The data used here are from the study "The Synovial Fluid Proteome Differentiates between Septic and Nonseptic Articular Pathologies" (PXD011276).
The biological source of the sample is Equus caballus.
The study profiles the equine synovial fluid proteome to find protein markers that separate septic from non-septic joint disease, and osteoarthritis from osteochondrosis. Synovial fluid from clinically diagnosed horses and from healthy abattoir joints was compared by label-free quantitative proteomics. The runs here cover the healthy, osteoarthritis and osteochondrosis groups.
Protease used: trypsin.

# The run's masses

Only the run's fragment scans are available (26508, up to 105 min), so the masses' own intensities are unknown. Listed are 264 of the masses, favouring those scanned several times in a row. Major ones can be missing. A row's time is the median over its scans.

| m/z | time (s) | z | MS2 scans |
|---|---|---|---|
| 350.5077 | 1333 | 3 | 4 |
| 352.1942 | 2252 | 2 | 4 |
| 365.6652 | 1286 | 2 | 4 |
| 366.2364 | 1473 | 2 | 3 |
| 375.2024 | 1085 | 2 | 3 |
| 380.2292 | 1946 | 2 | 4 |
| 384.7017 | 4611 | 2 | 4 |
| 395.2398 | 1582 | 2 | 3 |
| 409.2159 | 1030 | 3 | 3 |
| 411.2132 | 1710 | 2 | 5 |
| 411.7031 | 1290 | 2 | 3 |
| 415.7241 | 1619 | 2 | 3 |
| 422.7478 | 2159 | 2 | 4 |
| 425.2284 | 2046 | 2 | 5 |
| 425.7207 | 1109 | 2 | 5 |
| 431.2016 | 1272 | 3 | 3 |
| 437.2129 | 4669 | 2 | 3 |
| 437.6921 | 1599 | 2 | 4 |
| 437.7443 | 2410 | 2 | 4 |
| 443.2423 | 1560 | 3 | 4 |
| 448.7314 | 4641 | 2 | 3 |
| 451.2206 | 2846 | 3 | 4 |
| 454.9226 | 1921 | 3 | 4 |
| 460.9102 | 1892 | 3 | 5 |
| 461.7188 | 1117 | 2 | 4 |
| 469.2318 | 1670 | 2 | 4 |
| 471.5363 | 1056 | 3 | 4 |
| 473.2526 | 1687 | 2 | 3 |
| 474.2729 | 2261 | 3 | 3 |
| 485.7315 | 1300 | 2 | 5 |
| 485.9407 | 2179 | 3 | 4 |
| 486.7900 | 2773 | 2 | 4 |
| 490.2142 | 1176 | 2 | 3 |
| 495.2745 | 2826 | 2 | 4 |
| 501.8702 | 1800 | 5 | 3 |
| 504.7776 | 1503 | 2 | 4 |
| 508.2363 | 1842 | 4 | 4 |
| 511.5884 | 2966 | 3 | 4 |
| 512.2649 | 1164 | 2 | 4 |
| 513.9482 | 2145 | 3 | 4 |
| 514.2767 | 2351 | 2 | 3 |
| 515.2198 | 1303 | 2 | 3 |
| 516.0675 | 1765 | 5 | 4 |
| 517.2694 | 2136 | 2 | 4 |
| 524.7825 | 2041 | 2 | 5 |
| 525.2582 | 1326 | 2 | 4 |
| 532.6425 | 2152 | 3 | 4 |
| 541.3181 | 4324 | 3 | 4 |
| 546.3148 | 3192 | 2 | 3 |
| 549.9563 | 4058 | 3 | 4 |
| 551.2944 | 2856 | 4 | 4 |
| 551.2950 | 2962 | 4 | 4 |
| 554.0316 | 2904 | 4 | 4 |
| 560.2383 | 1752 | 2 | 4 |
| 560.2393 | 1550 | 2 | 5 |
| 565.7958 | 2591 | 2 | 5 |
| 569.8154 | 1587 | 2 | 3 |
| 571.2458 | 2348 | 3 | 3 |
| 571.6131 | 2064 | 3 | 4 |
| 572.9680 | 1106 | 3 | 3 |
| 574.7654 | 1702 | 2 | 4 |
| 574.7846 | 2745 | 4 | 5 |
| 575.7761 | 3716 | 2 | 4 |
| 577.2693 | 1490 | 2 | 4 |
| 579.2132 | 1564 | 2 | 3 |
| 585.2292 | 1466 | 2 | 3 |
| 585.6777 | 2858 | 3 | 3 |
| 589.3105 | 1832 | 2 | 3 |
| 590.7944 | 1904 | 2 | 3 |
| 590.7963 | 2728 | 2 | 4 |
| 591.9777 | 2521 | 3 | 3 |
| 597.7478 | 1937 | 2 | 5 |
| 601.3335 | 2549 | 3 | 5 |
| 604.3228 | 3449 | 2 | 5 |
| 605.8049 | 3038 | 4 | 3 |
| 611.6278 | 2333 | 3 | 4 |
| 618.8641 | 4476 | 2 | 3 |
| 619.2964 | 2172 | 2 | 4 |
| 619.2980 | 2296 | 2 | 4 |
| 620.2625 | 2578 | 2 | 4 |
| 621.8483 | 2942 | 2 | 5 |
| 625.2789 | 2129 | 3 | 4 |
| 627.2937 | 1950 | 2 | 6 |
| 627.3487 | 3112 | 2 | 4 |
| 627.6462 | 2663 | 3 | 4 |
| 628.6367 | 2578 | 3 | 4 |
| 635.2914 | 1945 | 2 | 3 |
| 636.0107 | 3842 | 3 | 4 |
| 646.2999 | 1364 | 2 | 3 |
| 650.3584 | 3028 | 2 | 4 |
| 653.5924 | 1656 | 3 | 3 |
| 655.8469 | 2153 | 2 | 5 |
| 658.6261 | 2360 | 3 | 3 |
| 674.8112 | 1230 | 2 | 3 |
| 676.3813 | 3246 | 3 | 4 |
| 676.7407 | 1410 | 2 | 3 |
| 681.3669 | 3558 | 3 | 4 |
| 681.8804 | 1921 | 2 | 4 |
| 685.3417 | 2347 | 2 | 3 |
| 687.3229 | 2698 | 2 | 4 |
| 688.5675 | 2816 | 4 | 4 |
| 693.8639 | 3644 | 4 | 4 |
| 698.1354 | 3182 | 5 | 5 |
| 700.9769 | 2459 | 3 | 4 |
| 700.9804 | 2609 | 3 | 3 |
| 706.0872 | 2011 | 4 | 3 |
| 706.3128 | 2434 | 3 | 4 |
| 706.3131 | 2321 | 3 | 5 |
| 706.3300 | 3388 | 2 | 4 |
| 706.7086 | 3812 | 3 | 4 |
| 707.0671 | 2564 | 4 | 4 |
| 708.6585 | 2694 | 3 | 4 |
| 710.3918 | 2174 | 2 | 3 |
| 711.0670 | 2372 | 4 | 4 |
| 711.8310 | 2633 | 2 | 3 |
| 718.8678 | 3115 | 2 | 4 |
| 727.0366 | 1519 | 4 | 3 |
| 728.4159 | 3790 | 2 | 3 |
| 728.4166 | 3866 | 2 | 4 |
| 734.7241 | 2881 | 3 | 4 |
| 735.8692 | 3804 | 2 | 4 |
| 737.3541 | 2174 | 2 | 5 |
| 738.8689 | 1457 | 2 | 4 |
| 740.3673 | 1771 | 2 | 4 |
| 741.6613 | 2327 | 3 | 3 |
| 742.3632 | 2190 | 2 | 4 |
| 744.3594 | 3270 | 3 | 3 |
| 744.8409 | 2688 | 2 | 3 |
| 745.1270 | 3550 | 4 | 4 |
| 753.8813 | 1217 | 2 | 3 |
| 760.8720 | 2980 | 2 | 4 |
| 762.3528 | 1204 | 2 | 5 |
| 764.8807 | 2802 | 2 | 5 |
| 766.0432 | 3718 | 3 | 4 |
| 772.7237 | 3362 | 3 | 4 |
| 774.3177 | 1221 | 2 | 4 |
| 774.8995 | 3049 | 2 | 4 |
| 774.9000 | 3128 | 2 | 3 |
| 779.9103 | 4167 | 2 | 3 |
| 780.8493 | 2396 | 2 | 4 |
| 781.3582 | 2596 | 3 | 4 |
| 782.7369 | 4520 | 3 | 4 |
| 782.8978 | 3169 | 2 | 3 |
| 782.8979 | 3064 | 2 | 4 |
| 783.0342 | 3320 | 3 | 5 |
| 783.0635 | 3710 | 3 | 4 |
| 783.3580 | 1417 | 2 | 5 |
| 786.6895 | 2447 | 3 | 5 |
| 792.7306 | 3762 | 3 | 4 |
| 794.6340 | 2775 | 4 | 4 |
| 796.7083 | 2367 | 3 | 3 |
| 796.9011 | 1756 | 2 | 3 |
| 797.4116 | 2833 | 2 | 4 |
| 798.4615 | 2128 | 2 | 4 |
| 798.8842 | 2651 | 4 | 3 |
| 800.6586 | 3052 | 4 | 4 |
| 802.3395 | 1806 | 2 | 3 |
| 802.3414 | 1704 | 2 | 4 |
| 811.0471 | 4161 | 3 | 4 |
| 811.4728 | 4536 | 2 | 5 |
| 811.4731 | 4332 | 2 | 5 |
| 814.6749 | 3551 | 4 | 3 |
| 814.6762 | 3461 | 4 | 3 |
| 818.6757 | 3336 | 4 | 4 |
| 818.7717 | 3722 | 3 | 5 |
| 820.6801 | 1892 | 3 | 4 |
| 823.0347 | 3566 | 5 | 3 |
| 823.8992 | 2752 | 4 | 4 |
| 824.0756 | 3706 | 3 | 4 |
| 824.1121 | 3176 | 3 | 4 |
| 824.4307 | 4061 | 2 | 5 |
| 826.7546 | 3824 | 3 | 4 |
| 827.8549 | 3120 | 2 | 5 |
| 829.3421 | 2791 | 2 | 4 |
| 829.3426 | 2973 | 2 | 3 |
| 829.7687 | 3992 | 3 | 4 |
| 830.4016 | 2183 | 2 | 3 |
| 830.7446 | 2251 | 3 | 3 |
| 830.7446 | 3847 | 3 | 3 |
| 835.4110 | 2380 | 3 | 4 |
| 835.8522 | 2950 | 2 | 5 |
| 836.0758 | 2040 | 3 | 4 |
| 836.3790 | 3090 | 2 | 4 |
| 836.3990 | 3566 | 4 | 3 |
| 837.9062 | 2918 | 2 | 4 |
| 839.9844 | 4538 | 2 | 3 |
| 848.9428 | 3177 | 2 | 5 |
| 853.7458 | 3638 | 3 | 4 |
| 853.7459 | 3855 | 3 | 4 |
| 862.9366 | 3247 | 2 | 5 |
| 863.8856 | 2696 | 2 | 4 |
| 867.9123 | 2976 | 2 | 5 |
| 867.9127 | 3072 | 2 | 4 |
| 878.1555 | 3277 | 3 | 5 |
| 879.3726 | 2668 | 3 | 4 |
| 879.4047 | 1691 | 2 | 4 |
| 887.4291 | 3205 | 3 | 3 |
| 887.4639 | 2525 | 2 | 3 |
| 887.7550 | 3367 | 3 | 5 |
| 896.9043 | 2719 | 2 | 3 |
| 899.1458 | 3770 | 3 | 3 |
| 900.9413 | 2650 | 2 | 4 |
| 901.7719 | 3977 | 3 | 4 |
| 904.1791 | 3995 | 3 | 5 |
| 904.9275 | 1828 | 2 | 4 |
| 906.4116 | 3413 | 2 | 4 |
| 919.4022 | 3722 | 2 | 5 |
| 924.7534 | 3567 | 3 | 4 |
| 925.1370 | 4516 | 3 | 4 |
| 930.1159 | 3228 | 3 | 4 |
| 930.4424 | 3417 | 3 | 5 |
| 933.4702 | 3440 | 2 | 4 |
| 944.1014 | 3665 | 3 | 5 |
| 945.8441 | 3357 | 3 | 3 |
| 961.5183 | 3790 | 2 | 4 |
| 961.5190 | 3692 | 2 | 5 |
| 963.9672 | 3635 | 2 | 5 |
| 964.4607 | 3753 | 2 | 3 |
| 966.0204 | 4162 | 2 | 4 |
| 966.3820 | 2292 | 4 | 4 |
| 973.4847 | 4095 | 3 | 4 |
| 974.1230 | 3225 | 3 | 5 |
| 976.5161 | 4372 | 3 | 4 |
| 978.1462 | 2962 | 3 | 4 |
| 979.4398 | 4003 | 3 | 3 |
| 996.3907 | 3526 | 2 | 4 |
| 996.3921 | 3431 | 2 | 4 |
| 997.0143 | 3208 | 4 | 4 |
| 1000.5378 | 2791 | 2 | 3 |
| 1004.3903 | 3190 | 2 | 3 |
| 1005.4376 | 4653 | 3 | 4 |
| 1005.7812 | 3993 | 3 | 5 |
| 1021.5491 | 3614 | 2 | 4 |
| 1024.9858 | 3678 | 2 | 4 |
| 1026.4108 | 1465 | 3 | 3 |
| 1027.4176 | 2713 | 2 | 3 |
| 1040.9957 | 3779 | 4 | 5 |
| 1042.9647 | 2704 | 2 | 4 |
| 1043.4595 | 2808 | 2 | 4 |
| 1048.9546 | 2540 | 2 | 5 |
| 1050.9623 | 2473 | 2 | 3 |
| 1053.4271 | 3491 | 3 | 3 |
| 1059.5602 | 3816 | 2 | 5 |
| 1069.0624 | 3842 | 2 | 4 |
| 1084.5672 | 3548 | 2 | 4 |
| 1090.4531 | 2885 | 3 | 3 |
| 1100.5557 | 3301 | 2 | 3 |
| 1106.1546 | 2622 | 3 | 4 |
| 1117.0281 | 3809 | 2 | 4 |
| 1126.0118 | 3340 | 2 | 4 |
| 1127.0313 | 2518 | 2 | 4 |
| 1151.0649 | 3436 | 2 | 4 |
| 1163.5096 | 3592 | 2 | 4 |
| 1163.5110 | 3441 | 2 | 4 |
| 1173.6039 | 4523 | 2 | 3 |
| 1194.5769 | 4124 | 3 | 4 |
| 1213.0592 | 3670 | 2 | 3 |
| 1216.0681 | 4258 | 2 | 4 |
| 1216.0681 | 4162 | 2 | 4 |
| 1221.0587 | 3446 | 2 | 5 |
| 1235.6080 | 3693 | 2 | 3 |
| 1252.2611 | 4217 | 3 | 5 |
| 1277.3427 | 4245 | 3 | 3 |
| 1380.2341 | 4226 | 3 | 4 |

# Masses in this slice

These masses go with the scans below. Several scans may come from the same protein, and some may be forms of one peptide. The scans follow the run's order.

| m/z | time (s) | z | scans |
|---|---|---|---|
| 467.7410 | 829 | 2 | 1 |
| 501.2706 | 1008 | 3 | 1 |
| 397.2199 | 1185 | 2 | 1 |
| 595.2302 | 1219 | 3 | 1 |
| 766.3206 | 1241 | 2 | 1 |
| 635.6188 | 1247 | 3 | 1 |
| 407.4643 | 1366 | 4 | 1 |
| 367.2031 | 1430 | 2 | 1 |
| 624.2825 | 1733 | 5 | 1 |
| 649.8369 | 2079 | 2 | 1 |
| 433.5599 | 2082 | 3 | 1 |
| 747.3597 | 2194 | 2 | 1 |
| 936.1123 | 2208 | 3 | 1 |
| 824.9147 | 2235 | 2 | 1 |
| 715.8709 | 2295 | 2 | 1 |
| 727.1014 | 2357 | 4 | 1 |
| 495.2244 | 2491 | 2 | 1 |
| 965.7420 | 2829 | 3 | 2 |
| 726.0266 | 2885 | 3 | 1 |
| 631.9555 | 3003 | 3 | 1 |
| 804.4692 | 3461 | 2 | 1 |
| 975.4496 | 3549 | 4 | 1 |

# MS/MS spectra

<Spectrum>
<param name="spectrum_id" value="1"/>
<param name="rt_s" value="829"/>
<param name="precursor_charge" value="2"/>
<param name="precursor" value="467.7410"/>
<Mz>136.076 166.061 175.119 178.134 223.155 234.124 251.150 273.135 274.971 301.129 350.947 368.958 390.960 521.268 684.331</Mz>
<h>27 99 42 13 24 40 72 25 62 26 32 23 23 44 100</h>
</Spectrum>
Potential peptides: {"IHYSSTAR": "80%"}
Explained peaks:
ion	m/z
y1	175.119
y5	521.268
y6	684.331
b2	251.150
a2	223.155
internal HY-CO	273.135
internal HY	301.129
immonium Y	136.076

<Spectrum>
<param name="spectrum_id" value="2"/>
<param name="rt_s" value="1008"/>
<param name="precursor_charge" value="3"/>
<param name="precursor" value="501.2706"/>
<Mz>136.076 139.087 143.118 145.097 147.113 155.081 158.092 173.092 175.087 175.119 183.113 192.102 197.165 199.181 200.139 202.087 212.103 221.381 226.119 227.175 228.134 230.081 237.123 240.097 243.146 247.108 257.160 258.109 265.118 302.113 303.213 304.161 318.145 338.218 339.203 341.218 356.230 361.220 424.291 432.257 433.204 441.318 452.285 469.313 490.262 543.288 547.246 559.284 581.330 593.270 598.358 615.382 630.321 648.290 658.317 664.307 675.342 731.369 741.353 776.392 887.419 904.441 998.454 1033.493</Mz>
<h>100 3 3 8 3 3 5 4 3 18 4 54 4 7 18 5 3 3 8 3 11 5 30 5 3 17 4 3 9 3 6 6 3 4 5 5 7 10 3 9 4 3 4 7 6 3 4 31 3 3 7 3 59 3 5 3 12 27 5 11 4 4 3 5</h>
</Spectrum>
Potential peptides: not identified

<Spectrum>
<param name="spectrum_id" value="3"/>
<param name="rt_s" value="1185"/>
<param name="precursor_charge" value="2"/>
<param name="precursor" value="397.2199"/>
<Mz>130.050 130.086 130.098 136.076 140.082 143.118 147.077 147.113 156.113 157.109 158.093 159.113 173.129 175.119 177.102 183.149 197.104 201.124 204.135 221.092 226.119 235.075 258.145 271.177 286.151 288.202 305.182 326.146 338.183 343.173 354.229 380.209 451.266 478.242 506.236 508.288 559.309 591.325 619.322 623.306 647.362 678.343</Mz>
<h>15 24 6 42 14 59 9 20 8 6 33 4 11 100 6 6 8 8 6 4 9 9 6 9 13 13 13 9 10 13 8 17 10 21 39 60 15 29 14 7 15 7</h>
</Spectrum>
Potential peptides: {"SLHLGQ[Ammonia-loss]R": "90%"}
Explained peaks:
ion	m/z
y1	175.119
y2	286.151
y3	343.173
b2	201.124
b3	338.183
b4	451.266
b5	508.288
b6	619.322
y1-H2O	157.109
y1-NH3	158.093
y3-NH3	326.146
a2	173.129
a6	591.325

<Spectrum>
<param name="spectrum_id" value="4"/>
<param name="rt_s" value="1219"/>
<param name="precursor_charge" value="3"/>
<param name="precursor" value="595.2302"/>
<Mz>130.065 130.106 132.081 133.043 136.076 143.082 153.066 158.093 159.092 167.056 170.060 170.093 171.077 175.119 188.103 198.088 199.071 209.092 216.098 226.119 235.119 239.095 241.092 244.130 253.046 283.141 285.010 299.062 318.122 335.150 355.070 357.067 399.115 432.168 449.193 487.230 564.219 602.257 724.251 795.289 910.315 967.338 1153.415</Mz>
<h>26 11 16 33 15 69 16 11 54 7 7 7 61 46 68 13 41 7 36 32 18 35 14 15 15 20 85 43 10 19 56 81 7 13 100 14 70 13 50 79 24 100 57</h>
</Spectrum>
Potential peptides: {"NTDGDKWGDAC[Carbamidomethyl]DNC[Carbamidomethyl]R": "99%"}
Explained peaks:
ion	m/z
y1	175.119
y2	335.150
y3	449.193
y4	564.219
y5	724.251
y6	795.289
y7	910.315
y8	967.338
y9	1153.415
b2	216.098
y1-NH3	158.093
y2-NH3	318.122
y3-NH3	432.168
b2-H2O	198.088
b2-NH3	199.071
a2	188.103
internal DK	244.130
internal GDKW	487.230
immonium C(cam)	133.043
immonium W	159.092

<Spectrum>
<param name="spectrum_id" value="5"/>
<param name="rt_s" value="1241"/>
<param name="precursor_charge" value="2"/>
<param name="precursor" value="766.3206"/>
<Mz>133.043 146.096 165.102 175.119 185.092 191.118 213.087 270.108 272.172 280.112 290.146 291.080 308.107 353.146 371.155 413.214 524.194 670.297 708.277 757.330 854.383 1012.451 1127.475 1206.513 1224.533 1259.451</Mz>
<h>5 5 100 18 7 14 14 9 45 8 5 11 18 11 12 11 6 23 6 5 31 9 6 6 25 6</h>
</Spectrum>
Potential peptides: {"FC[Carbamidomethyl]PDGTPSPC[Carbamidomethyl]HEK": "99%"}
Explained peaks:
ion	m/z
y3	413.214
y5	670.297
y6	757.330
y7	854.383
y9	1012.451
y10	1127.475
y11	1224.533
b2	308.107
y11-H2O	1206.513
a2	280.112
internal PDG	270.108
internal PDGT	371.155
internal PC[Carbamidomethyl]HE	524.194
internal PSPC[Carbamidomethyl]HE	708.277
immonium C(cam)	133.043

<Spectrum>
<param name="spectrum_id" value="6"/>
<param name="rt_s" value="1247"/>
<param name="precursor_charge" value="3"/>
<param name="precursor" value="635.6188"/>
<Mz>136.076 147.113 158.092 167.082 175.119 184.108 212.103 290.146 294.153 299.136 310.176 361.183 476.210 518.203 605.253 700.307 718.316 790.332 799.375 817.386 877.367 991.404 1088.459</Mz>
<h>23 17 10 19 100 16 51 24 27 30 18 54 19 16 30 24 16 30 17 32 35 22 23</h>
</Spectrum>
Potential peptides: {"KDNC[Carbamidomethyl]VTVPNSGQEDADR": "99%"}
Explained peaks:
ion	m/z
y1	175.119
y2	290.146
y3	361.183
y4	476.210
y5	605.253
y7	790.332
y8	877.367
y9	991.404
y10	1088.459
b4	518.203
b6	718.316
b7	817.386
y1-NH3	158.092
b6-H2O	700.307
b7-H2O	799.375
internal PN-CO	184.108
internal PN	212.103
internal PNS	299.136

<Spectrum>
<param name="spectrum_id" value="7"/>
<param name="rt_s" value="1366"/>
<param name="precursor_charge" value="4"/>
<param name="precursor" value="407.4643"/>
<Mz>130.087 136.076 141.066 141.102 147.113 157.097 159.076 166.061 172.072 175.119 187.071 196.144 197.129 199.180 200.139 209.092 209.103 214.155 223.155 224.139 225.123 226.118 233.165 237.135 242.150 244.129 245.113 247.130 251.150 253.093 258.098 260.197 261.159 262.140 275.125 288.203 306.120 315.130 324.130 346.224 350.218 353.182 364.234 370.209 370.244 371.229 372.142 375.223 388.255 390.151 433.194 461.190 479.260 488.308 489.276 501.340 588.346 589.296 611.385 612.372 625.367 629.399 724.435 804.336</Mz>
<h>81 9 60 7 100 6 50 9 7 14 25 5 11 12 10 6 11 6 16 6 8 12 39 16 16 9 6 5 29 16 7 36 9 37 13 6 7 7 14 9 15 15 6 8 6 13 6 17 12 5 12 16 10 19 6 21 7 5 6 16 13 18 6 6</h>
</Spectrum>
Potential peptides: {"ADHHATNGVVHLIDK": "99%"}
Explained peaks:
ion	m/z
y1	147.113
y2	262.140
y3	375.223
y4	488.308
y5	625.367
y6	724.435
y6+++	242.150
b2	187.071
b3	324.130
b4	461.190
b8	804.336
y1-NH3	130.087
y2-H2O	244.129
y2-NH3	245.113
y9-NH3++	489.276
b3-H2O	306.120
a2	159.076
a4	433.194
internal GV	157.097
internal NG	172.072
internal HA	209.103
internal HL-CO	223.155
internal VH	237.135
internal HH-CO	247.130
internal HL	251.150
internal DH	253.093
internal HH	275.125
internal VHL	350.218
internal HLI	364.234
internal NGVV	370.209
internal DHH	390.151
internal HLID	479.260

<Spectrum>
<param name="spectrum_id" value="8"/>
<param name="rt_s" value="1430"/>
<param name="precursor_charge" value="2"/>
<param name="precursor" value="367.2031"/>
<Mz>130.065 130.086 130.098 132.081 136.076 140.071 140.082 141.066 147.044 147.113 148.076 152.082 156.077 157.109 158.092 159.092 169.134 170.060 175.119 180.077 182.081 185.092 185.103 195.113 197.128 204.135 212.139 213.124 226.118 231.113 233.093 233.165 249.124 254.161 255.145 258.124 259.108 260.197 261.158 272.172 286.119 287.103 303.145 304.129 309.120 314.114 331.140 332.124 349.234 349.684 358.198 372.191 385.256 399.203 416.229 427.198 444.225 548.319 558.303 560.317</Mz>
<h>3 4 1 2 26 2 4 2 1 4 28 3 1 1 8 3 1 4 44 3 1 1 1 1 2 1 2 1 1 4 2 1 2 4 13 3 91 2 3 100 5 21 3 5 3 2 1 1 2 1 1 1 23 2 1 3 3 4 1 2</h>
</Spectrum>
Potential peptides: {"FLGSGPR": "35%"}
Explained peaks:
ion	m/z
y1	175.119
y2	272.172
y4	416.229
b2	261.158
y1-H2O	157.109
y1-NH3	158.092
y2-H2O	254.161
y2-NH3	255.145
y4-NH3	399.203
b5-H2O	444.225
a2	233.165
prec-H2O++	358.198

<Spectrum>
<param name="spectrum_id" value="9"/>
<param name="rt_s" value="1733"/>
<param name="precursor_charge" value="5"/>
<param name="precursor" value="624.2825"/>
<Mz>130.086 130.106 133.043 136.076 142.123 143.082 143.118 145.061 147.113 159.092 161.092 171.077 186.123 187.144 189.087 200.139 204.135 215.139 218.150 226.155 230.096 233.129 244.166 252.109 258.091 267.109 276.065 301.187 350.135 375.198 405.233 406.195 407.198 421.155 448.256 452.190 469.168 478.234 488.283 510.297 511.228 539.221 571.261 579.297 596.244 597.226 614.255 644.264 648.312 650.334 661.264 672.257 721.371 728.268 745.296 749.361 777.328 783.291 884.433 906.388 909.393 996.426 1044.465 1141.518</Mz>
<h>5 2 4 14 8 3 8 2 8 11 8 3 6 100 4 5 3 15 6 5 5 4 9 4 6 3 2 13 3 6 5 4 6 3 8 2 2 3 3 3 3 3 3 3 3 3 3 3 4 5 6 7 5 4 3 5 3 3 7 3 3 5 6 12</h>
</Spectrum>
Potential peptides: {"TLTSGGHAEHEGKPYC[Carbamidomethyl]NHPC[Carbamidomethyl]YAAMFGPK": "90%"}
Explained peaks:
ion	m/z
y1	147.113
y2	244.166
y3	301.187
y4	448.256
y5	579.297
y6	650.334
y7	721.371
y8	884.433
y9	1044.465
y10	1141.518
y10++	571.261
b2	215.139
y1-NH3	130.086
y2-H2O	226.155
a2	187.144
internal AA	143.082
internal SG	145.061
internal TS-CO	161.092
internal TS-H2O	171.077
internal GK	186.123
internal TS	189.087
internal PC[Carbamidomethyl]-CO	230.096
internal NH	252.109
internal PC[Carbamidomethyl]	258.091
internal EH	267.109
internal PYC[Carbamidomethyl]	421.155
internal PYC[Carbamidomethyl]NH	672.257
immonium C(cam)	133.043
immonium Y	136.076

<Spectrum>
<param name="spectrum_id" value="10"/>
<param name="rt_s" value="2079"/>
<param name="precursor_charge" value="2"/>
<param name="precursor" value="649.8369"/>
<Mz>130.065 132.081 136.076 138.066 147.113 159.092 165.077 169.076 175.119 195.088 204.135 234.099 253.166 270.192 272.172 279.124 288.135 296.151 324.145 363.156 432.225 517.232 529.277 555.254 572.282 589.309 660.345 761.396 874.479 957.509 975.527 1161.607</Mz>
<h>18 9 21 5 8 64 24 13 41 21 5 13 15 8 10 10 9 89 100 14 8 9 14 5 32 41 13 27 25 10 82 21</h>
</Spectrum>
Potential peptides: {"HWTLTAPPGYR": "99%"}
Explained peaks:
ion	m/z
y1	175.119
y5	589.309
y6	660.345
y7	761.396
y8	874.479
y9	975.527
y10	1161.607
b2	324.145
y5-NH3	572.282
y9-H2O	957.509
a2	296.151
internal WT	288.135
immonium Y	136.076
immonium W	159.092

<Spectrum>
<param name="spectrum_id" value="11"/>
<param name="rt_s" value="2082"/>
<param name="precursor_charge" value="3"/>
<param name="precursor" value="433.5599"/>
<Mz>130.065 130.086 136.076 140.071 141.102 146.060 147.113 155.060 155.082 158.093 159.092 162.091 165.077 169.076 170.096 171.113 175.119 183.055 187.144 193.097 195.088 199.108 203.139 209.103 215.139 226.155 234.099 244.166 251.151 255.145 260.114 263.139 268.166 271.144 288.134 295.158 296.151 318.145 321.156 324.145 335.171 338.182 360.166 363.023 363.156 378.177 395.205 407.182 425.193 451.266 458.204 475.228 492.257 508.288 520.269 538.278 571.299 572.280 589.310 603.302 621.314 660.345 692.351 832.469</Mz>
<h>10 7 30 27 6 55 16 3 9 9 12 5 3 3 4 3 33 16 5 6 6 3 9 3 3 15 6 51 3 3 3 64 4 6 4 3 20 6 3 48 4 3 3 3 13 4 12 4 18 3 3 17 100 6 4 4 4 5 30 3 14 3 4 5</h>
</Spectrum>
Same neutral mass as scan 10, at another charge and at about the same time. Shared peaks include that scan's b2, y1, y5 and y6.
Potential peptides: {"HWTLTAPPGYR": "99%"}
Explained peaks:
ion	m/z
y1	175.119
y2	338.182
y3	395.205
y4	492.257
y5	589.310
y5++	295.158
y6	660.345
b2	324.145
b3	425.193
b4	538.278
y1-NH3	158.093
y2-NH3	321.156
y3-NH3	378.177
y4-NH3	475.228
y5-NH3	572.280
b3-H2O	407.182
b4-H2O	520.269
b5-H2O	621.314
b6-H2O	692.351
a2	296.151
internal PG	155.082
internal TL-CO	187.144
internal TL	215.139
internal WT	288.134
internal PGY	318.145
immonium Y	136.076
immonium W	159.092

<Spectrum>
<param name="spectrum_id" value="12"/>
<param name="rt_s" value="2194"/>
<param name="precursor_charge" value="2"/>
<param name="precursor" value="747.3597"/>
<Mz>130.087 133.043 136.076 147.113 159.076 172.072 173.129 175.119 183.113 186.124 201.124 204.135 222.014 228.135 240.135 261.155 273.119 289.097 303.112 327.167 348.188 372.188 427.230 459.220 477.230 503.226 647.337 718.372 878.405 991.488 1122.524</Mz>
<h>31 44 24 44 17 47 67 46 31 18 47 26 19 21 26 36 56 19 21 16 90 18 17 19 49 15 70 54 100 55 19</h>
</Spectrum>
Potential peptides: {"VTGNMLC[Carbamidomethyl]AGLESGGK": "99%"}
Explained peaks:
ion	m/z
y1	147.113
y2	204.135
y3	261.155
y4	348.188
y5	477.230
y7	647.337
y8	718.372
y9	878.405
y10	991.488
y11	1122.524
b2	201.124
b4	372.188
b5	503.226
y1-NH3	130.087
y2-H2O	186.124
y5-H2O	459.220
b2-H2O	183.113
b3-H2O	240.135
a2	173.129
internal TG	159.076
internal GN	172.072
internal TGN	273.119
internal C[Carbamidomethyl]AG	289.097
internal GNM	303.112
immonium C(cam)	133.043

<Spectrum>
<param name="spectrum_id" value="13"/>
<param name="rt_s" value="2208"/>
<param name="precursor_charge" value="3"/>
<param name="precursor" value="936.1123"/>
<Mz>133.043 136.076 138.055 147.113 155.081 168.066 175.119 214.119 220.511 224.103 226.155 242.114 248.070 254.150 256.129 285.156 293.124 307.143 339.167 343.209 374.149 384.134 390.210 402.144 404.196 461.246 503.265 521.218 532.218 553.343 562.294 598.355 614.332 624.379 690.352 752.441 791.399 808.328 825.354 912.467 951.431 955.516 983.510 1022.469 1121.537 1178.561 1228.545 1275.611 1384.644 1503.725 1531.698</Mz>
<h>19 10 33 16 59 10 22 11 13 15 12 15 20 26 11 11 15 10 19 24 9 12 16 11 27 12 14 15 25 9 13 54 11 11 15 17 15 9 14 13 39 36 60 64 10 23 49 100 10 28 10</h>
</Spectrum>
Potential peptides: {"SVRPLAQC[Carbamidomethyl]APGSC[Carbamidomethyl]FPGVAC[Carbamidomethyl]TQTASGAR": "99%"}
Explained peaks:
ion	m/z
y1	175.119
y4	390.210
y5	461.246
y6	562.294
y7	690.352
y8	791.399
y9	951.431
y10	1022.469
y11	1121.537
y12	1178.561
y13	1275.611
b3	343.209
b5	553.343
b6	624.379
b7	752.441
b8	912.467
b9	983.510
b13	1384.644
a9	955.516
internal PG	155.081
internal PGS-H2O	224.103
internal PGS	242.114
internal SC[Carbamidomethyl]	248.070
internal PGV	254.150
internal PGSC[Carbamidomethyl]	402.144
immonium C(cam)	133.043

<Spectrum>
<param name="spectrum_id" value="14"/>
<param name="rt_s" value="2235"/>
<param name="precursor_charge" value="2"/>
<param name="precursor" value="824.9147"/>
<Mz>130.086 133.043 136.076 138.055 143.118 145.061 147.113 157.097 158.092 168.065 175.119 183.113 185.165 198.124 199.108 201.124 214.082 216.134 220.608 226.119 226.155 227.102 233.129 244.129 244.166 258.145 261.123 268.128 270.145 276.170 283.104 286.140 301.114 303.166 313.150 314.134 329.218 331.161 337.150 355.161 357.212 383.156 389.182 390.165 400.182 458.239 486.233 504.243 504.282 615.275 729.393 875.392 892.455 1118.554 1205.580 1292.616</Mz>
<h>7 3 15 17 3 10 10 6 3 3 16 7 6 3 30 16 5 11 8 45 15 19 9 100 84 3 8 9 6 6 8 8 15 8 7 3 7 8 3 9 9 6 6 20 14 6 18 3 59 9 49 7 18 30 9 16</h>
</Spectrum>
Potential peptides: {"SGVISSPEYPQPYPK": "99%"}
Explained peaks:
ion	m/z
y1	147.113
y2	244.166
y4	504.282
y6	729.393
y7	892.455
y9	1118.554
y10	1205.580
y11	1292.616
b2	145.061
b3	244.129
b4	357.212
y1-NH3	130.086
y2-H2O	226.155
b3-H2O	226.119
a3	216.134
a4	329.218
internal GV	157.097
internal IS-H2O	183.113
internal PE-CO	199.108
internal IS	201.124
internal PE	227.102
internal YP-CO	233.129
internal YP	261.123
internal SPE	314.134
internal YPQ	389.182
internal PEY	390.165
internal YPQP	486.233
internal PEYPQ	615.275
immonium Y	136.076

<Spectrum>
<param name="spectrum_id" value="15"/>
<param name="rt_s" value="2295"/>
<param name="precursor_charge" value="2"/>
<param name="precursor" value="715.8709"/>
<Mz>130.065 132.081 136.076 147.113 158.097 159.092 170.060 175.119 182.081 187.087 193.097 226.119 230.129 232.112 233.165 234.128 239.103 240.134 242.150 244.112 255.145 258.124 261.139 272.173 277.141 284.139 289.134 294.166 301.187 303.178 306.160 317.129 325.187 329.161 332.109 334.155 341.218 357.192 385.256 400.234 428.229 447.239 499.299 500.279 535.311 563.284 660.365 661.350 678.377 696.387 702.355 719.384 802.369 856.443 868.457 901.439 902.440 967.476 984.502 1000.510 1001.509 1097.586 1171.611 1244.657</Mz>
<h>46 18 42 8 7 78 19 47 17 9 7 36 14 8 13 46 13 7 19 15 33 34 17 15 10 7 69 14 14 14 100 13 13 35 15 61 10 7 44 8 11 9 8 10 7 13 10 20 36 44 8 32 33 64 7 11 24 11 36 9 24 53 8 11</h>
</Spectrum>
Potential peptides: {"WFLQHRPQVGY": "99%"}
Explained peaks:
ion	m/z
y1	182.081
y2	239.103
y5	563.284
y6	719.384
y7	856.443
y8	984.502
y9	1097.586
y10	1244.657
b2	334.155
b3	447.239
b6	868.457
y6-NH3	702.355
y8-NH3	967.476
a2	306.160
internal PQV	325.187
internal LQHR	535.311
immonium Y	136.076
immonium W	159.092

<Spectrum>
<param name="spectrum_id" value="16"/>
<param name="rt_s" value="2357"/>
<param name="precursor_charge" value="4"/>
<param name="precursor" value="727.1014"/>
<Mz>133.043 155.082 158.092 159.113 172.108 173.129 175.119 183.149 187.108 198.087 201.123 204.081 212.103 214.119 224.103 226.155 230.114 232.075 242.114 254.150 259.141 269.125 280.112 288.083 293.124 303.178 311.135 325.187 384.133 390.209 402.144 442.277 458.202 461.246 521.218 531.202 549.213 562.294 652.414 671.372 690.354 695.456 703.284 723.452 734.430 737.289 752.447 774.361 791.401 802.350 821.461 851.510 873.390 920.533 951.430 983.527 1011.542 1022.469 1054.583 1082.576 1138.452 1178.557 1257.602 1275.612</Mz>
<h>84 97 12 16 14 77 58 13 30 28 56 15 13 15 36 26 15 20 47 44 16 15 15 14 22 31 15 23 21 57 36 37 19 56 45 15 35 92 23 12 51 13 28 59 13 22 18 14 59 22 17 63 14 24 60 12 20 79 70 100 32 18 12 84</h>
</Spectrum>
Compared with scan 13, this peptide measures about 99.06 Da heavier. Shared peaks include that scan's y5, y6, y7, y8, y9, y10, y12 and y13. Moved by the same mass: scan 13's b3 to 442.277 (b4 here), b5 to 652.414 (b6 here), b6 to 723.452 (b7 here), b7 to 851.510 (b8 here), b8 to 1011.542 (b9 here).
Potential peptides: {"VSVRPLAQC[Carbamidomethyl]APGSC[Carbamidomethyl]FPGVAC[Carbamidomethyl]TQTASGAR": "99%"}
Explained peaks:
ion	m/z
y1	175.119
y3	303.178
y4	390.209
y5	461.246
y6	562.294
y7	690.354
y8	791.401
y9	951.430
y10	1022.469
y12	1178.557
y13	1275.612
b2	187.108
b4	442.277
b6	652.414
b7	723.452
b8	851.510
b9	1011.542
b10	1082.576
y1-NH3	158.092
y13-H2O	1257.602
a2	159.113
a7	695.456
a10	1054.583
internal PG	155.082
internal C[Carbamidomethyl]A-CO	204.081
internal TQ-H2O	212.103
internal PGS-H2O	224.103
internal TQ	230.114
internal C[Carbamidomethyl]A	232.075
internal PGS	242.114
internal PGV	254.150
internal PGVA	325.187
internal PGSC[Carbamidomethyl]	402.144
internal PGSC[Carbamidomethyl]F	549.213
immonium C(cam)	133.043

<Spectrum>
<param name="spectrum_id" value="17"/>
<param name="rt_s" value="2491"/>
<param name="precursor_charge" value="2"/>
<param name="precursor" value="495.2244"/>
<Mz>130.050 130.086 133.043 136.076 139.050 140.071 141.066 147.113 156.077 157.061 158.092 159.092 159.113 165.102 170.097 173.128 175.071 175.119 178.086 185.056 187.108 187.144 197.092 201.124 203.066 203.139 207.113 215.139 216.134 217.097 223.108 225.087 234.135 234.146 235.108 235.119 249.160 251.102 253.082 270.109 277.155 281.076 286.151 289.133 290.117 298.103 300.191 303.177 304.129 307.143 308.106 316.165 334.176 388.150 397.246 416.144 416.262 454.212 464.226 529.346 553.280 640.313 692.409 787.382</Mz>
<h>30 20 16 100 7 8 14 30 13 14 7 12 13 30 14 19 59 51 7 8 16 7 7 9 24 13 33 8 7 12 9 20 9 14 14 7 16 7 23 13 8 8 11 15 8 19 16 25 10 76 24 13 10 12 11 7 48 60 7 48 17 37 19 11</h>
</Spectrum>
Potential peptides: {"DSFSVFC[Carbamidomethyl]K": "99%"}
Explained peaks:
ion	m/z
y1	147.113
y2	307.143
y3	454.212
y4	553.280
y5	640.313
y6	787.382
b2	203.066
y1-NH3	130.086
y2-H2O	289.133
y2-NH3	290.117
b2-H2O	185.056
a2	175.071
internal FSV-H2O	316.165
internal FSV	334.176
immonium C(cam)	133.043

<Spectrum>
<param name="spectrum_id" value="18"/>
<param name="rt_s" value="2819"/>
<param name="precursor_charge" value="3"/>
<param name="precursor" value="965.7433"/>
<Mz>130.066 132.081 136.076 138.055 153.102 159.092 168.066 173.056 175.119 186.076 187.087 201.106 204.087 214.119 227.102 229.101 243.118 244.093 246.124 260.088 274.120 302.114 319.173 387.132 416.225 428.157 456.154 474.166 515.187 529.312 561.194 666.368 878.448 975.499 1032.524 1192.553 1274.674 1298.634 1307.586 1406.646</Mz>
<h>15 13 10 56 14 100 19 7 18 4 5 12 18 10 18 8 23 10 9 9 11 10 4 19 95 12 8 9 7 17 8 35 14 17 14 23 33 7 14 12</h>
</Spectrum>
Potential peptides: {"DGSWDQPMPEC[Carbamidomethyl]SVVDC[Carbamidomethyl]GPPDHLPSGR": "99%"}
Explained peaks:
ion	m/z
y1	175.119
y3	319.173
y4	416.225
y5	529.312
y6	666.368
y8	878.448
y9	975.499
y10	1032.524
y11	1192.553
y12	1307.586
y13	1406.646
b2	173.056
b3	260.088
b5	561.194
b4-H2O	428.157
internal PM-CO	201.106
internal PE	227.102
internal PM	229.101
internal DQ	244.093
internal SW-CO	246.124
internal SW	274.120
internal WD	302.114
internal PEC[Carbamidomethyl]	387.132
internal PEC[Carbamidomethyl]S	474.166
immonium W	159.092

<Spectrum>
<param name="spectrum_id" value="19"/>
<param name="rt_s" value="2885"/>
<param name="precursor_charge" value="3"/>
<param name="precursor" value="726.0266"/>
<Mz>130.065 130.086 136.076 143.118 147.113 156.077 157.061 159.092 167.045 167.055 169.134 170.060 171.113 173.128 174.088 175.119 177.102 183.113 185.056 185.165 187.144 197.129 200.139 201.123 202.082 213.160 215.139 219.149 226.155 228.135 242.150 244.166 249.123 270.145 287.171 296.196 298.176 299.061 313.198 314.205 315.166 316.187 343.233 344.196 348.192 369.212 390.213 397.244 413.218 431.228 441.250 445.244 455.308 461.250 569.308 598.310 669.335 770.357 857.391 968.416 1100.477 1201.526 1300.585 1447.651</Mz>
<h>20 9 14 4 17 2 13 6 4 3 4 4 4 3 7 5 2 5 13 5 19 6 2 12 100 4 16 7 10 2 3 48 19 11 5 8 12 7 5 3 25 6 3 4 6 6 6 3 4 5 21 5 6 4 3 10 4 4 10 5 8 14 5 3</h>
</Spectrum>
Potential peptides: {"SNIVTITFVTDQSGDHAGWK": "99%"}
Explained peaks:
ion	m/z
y1	147.113
y3	390.213
y4	461.250
y5	598.310
y7	770.357
y8	857.391
y10	1100.477
y11	1201.526
y12	1300.585
y13	1447.651
b2	202.082
b3	315.166
y1-NH3	130.086
y9-NH3	968.416
b2-NH3	185.056
a2	174.088
a3	287.171
internal VT-CO	173.128
internal VT-H2O	183.113
internal IV-CO	185.165
internal TI-CO	187.144
internal TI-H2O	197.129
internal NI-CO	200.139
internal VT	201.123
internal IV	213.160
internal TI	215.139
internal NI	228.135
internal TF	249.123
internal IVT-H2O	296.196
internal TIT-H2O	298.176
internal IVT	314.205
internal TIT	316.187
internal TFV	348.192
immonium W	159.092

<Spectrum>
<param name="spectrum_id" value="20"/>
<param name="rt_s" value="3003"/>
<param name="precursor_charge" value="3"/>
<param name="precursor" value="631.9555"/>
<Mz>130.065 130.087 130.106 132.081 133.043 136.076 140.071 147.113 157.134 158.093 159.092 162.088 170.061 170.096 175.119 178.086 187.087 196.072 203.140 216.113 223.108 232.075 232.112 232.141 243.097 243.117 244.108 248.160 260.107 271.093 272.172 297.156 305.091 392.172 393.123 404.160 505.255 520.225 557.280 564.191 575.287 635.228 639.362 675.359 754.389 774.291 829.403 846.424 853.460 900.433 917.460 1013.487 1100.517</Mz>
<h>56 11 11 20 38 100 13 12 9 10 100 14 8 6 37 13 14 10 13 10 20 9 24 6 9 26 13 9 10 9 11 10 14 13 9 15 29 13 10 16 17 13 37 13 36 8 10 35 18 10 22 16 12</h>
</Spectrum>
Potential peptides: {"[Carbamidomethyl]-SC[Carbamidomethyl]VC[Carbamidomethyl]AVGWAGNGLLC[Carbamidomethyl]GR": "90%"}
Explained peaks:
ion	m/z
y1	175.119
y2	232.141
y3	392.172
y4	505.255
y6	675.359
y8	846.424
y9	917.460
b2	305.091
b3	404.160
b4	564.191
b5	635.228
y1-NH3	158.093
y8-NH3	829.403
y9-NH3	900.433
immonium C(cam)	133.043
immonium W	159.092

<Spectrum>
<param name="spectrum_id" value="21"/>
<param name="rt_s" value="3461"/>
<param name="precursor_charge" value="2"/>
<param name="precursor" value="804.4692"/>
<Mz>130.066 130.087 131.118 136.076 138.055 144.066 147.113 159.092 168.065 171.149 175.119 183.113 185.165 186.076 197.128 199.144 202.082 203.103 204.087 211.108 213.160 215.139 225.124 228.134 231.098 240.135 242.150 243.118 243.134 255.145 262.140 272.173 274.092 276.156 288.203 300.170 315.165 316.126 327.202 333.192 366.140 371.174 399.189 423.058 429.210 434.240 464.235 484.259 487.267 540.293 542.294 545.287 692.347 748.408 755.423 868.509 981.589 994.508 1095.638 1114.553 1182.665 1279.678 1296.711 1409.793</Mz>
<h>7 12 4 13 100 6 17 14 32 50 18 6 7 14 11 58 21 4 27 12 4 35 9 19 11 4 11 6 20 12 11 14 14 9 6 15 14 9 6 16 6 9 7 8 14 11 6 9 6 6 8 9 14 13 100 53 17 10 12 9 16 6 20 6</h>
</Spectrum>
Potential peptides: {"VVINSNILPIC[Carbamidomethyl]LPR": "99%"}
Explained peaks:
ion	m/z
y1	175.119
y2	272.173
y4	545.287
y6	755.423
y7	868.509
y8	981.589
y9	1095.638
y10	1182.665
y11	1296.711
y12	1409.793
b2	199.144
y2-NH3	255.145
y11-NH3	1279.678
a2	171.149
internal INS	315.165
internal NSN	316.126
internal VIN	327.202
internal PIC[Carbamidomethyl]	371.174
internal INSN	429.210
internal LPIC[Carbamidomethyl]	484.259

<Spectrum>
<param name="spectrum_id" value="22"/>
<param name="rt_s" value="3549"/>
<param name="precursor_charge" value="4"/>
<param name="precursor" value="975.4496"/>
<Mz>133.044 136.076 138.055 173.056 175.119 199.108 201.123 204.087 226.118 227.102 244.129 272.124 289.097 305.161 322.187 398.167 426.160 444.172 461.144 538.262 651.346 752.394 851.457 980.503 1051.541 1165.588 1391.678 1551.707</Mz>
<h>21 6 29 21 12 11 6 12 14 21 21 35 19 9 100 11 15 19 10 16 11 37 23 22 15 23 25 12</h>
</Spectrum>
Potential peptides: {"DGVGDVC[Carbamidomethyl]QGDFDADKVVDKIDVC[Carbamidomethyl]PENAEVTLTDFR": "90%"}
Explained peaks:
ion	m/z
y1	175.119
y2	322.187
y4	538.262
y5	651.346
y6	752.394
y7	851.457
y8	980.503
y9	1051.541
y10	1165.588
y12	1391.678
y13	1551.707
b2	173.056
b3	272.124
b5	444.172
y2-NH3	305.161
b5-H2O	426.160
a3	244.129
internal PE-CO	199.108
internal VT	201.123
internal PE	227.102
internal C[Carbamidomethyl]Q	289.097
internal C[Carbamidomethyl]QGD	461.144
immonium C(cam)	133.044

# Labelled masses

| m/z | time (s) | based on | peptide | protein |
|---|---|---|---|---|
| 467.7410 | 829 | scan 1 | IHYSSTAR (uncertain) | MASP2, if the peptide is right |
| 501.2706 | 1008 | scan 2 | no label | - |
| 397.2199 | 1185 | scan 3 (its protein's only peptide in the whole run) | SLHLGQ[Ammonia-loss]R | MGAM (rests on one peptide) |
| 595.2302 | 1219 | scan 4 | NTDGDKWGDAC[Carbamidomethyl]DNC[Carbamidomethyl]R | COMP |
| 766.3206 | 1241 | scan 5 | FC[Carbamidomethyl]PDGTPSPC[Carbamidomethyl]HEK | COMP |
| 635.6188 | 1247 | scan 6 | KDNC[Carbamidomethyl]VTVPNSGQEDADR | COMP |
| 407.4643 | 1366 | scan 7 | ADHHATNGVVHLIDK | TGFBI |
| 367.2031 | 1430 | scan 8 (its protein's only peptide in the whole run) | FLGSGPR (only a guess) | Fumarate hydratase, mitochondrial (A0A9L0TAV2), if the peptide is right (rests on one peptide) |
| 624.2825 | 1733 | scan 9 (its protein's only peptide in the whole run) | TLTSGGHAEHEGKPYC[Carbamidomethyl]NHPC[Carbamidomethyl]YAAMFGPK | CRIP1 (rests on one peptide) |
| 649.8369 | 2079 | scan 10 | HWTLTAPPGYR | MASP2 |
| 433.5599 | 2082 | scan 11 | HWTLTAPPGYR | MASP2 |
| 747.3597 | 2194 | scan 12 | VTGNMLC[Carbamidomethyl]AGLESGGK | MASP2 |
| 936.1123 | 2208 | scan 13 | SVRPLAQC[Carbamidomethyl]APGSC[Carbamidomethyl]FPGVAC[Carbamidomethyl]TQTASGAR | COMP |
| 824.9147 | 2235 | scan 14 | SGVISSPEYPQPYPK | MASP2 |
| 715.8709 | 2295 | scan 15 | WFLQHRPQVGY | COMP |
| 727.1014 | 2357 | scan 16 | VSVRPLAQC[Carbamidomethyl]APGSC[Carbamidomethyl]FPGVAC[Carbamidomethyl]TQTASGAR | COMP |
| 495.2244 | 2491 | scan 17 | DSFSVFC[Carbamidomethyl]K | MASP2 |
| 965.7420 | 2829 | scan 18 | DGSWDQPMPEC[Carbamidomethyl]SVVDC[Carbamidomethyl]GPPDHLPSGR | MASP2 |
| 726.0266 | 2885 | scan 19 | SNIVTITFVTDQSGDHAGWK | MASP2 |
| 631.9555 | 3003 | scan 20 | [Carbamidomethyl]-SC[Carbamidomethyl]VC[Carbamidomethyl]AVGWAGNGLLC[Carbamidomethyl]GR | COMP |
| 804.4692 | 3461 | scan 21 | VVINSNILPIC[Carbamidomethyl]LPR | MASP2 |
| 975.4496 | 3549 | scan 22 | DGVGDVC[Carbamidomethyl]QGDFDADKVVDKIDVC[Carbamidomethyl]PENAEVTLTDFR | COMP |

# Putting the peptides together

- Scans 4, 5, 6, 13, 15, 16, 20 and 22: 8 peptides of Cartilage oligomeric matrix protein (COMP, F6U3D3). These scans cover residues 87-114, 232-244, 256-272, 293-309, 342-356, 502-536 and 688-698 of its 761 residues.
- Scans 10, 11, 12, 14, 17, 18, 19 and 21: 7 peptides of Complement C1s subcomponent (MASP2, F6YAM5). These scans cover residues 46-56, 193-207, 271-290, 322-329, 352-377, 543-556 and 613-627 of its 687 residues. Scan 1 may belong here too.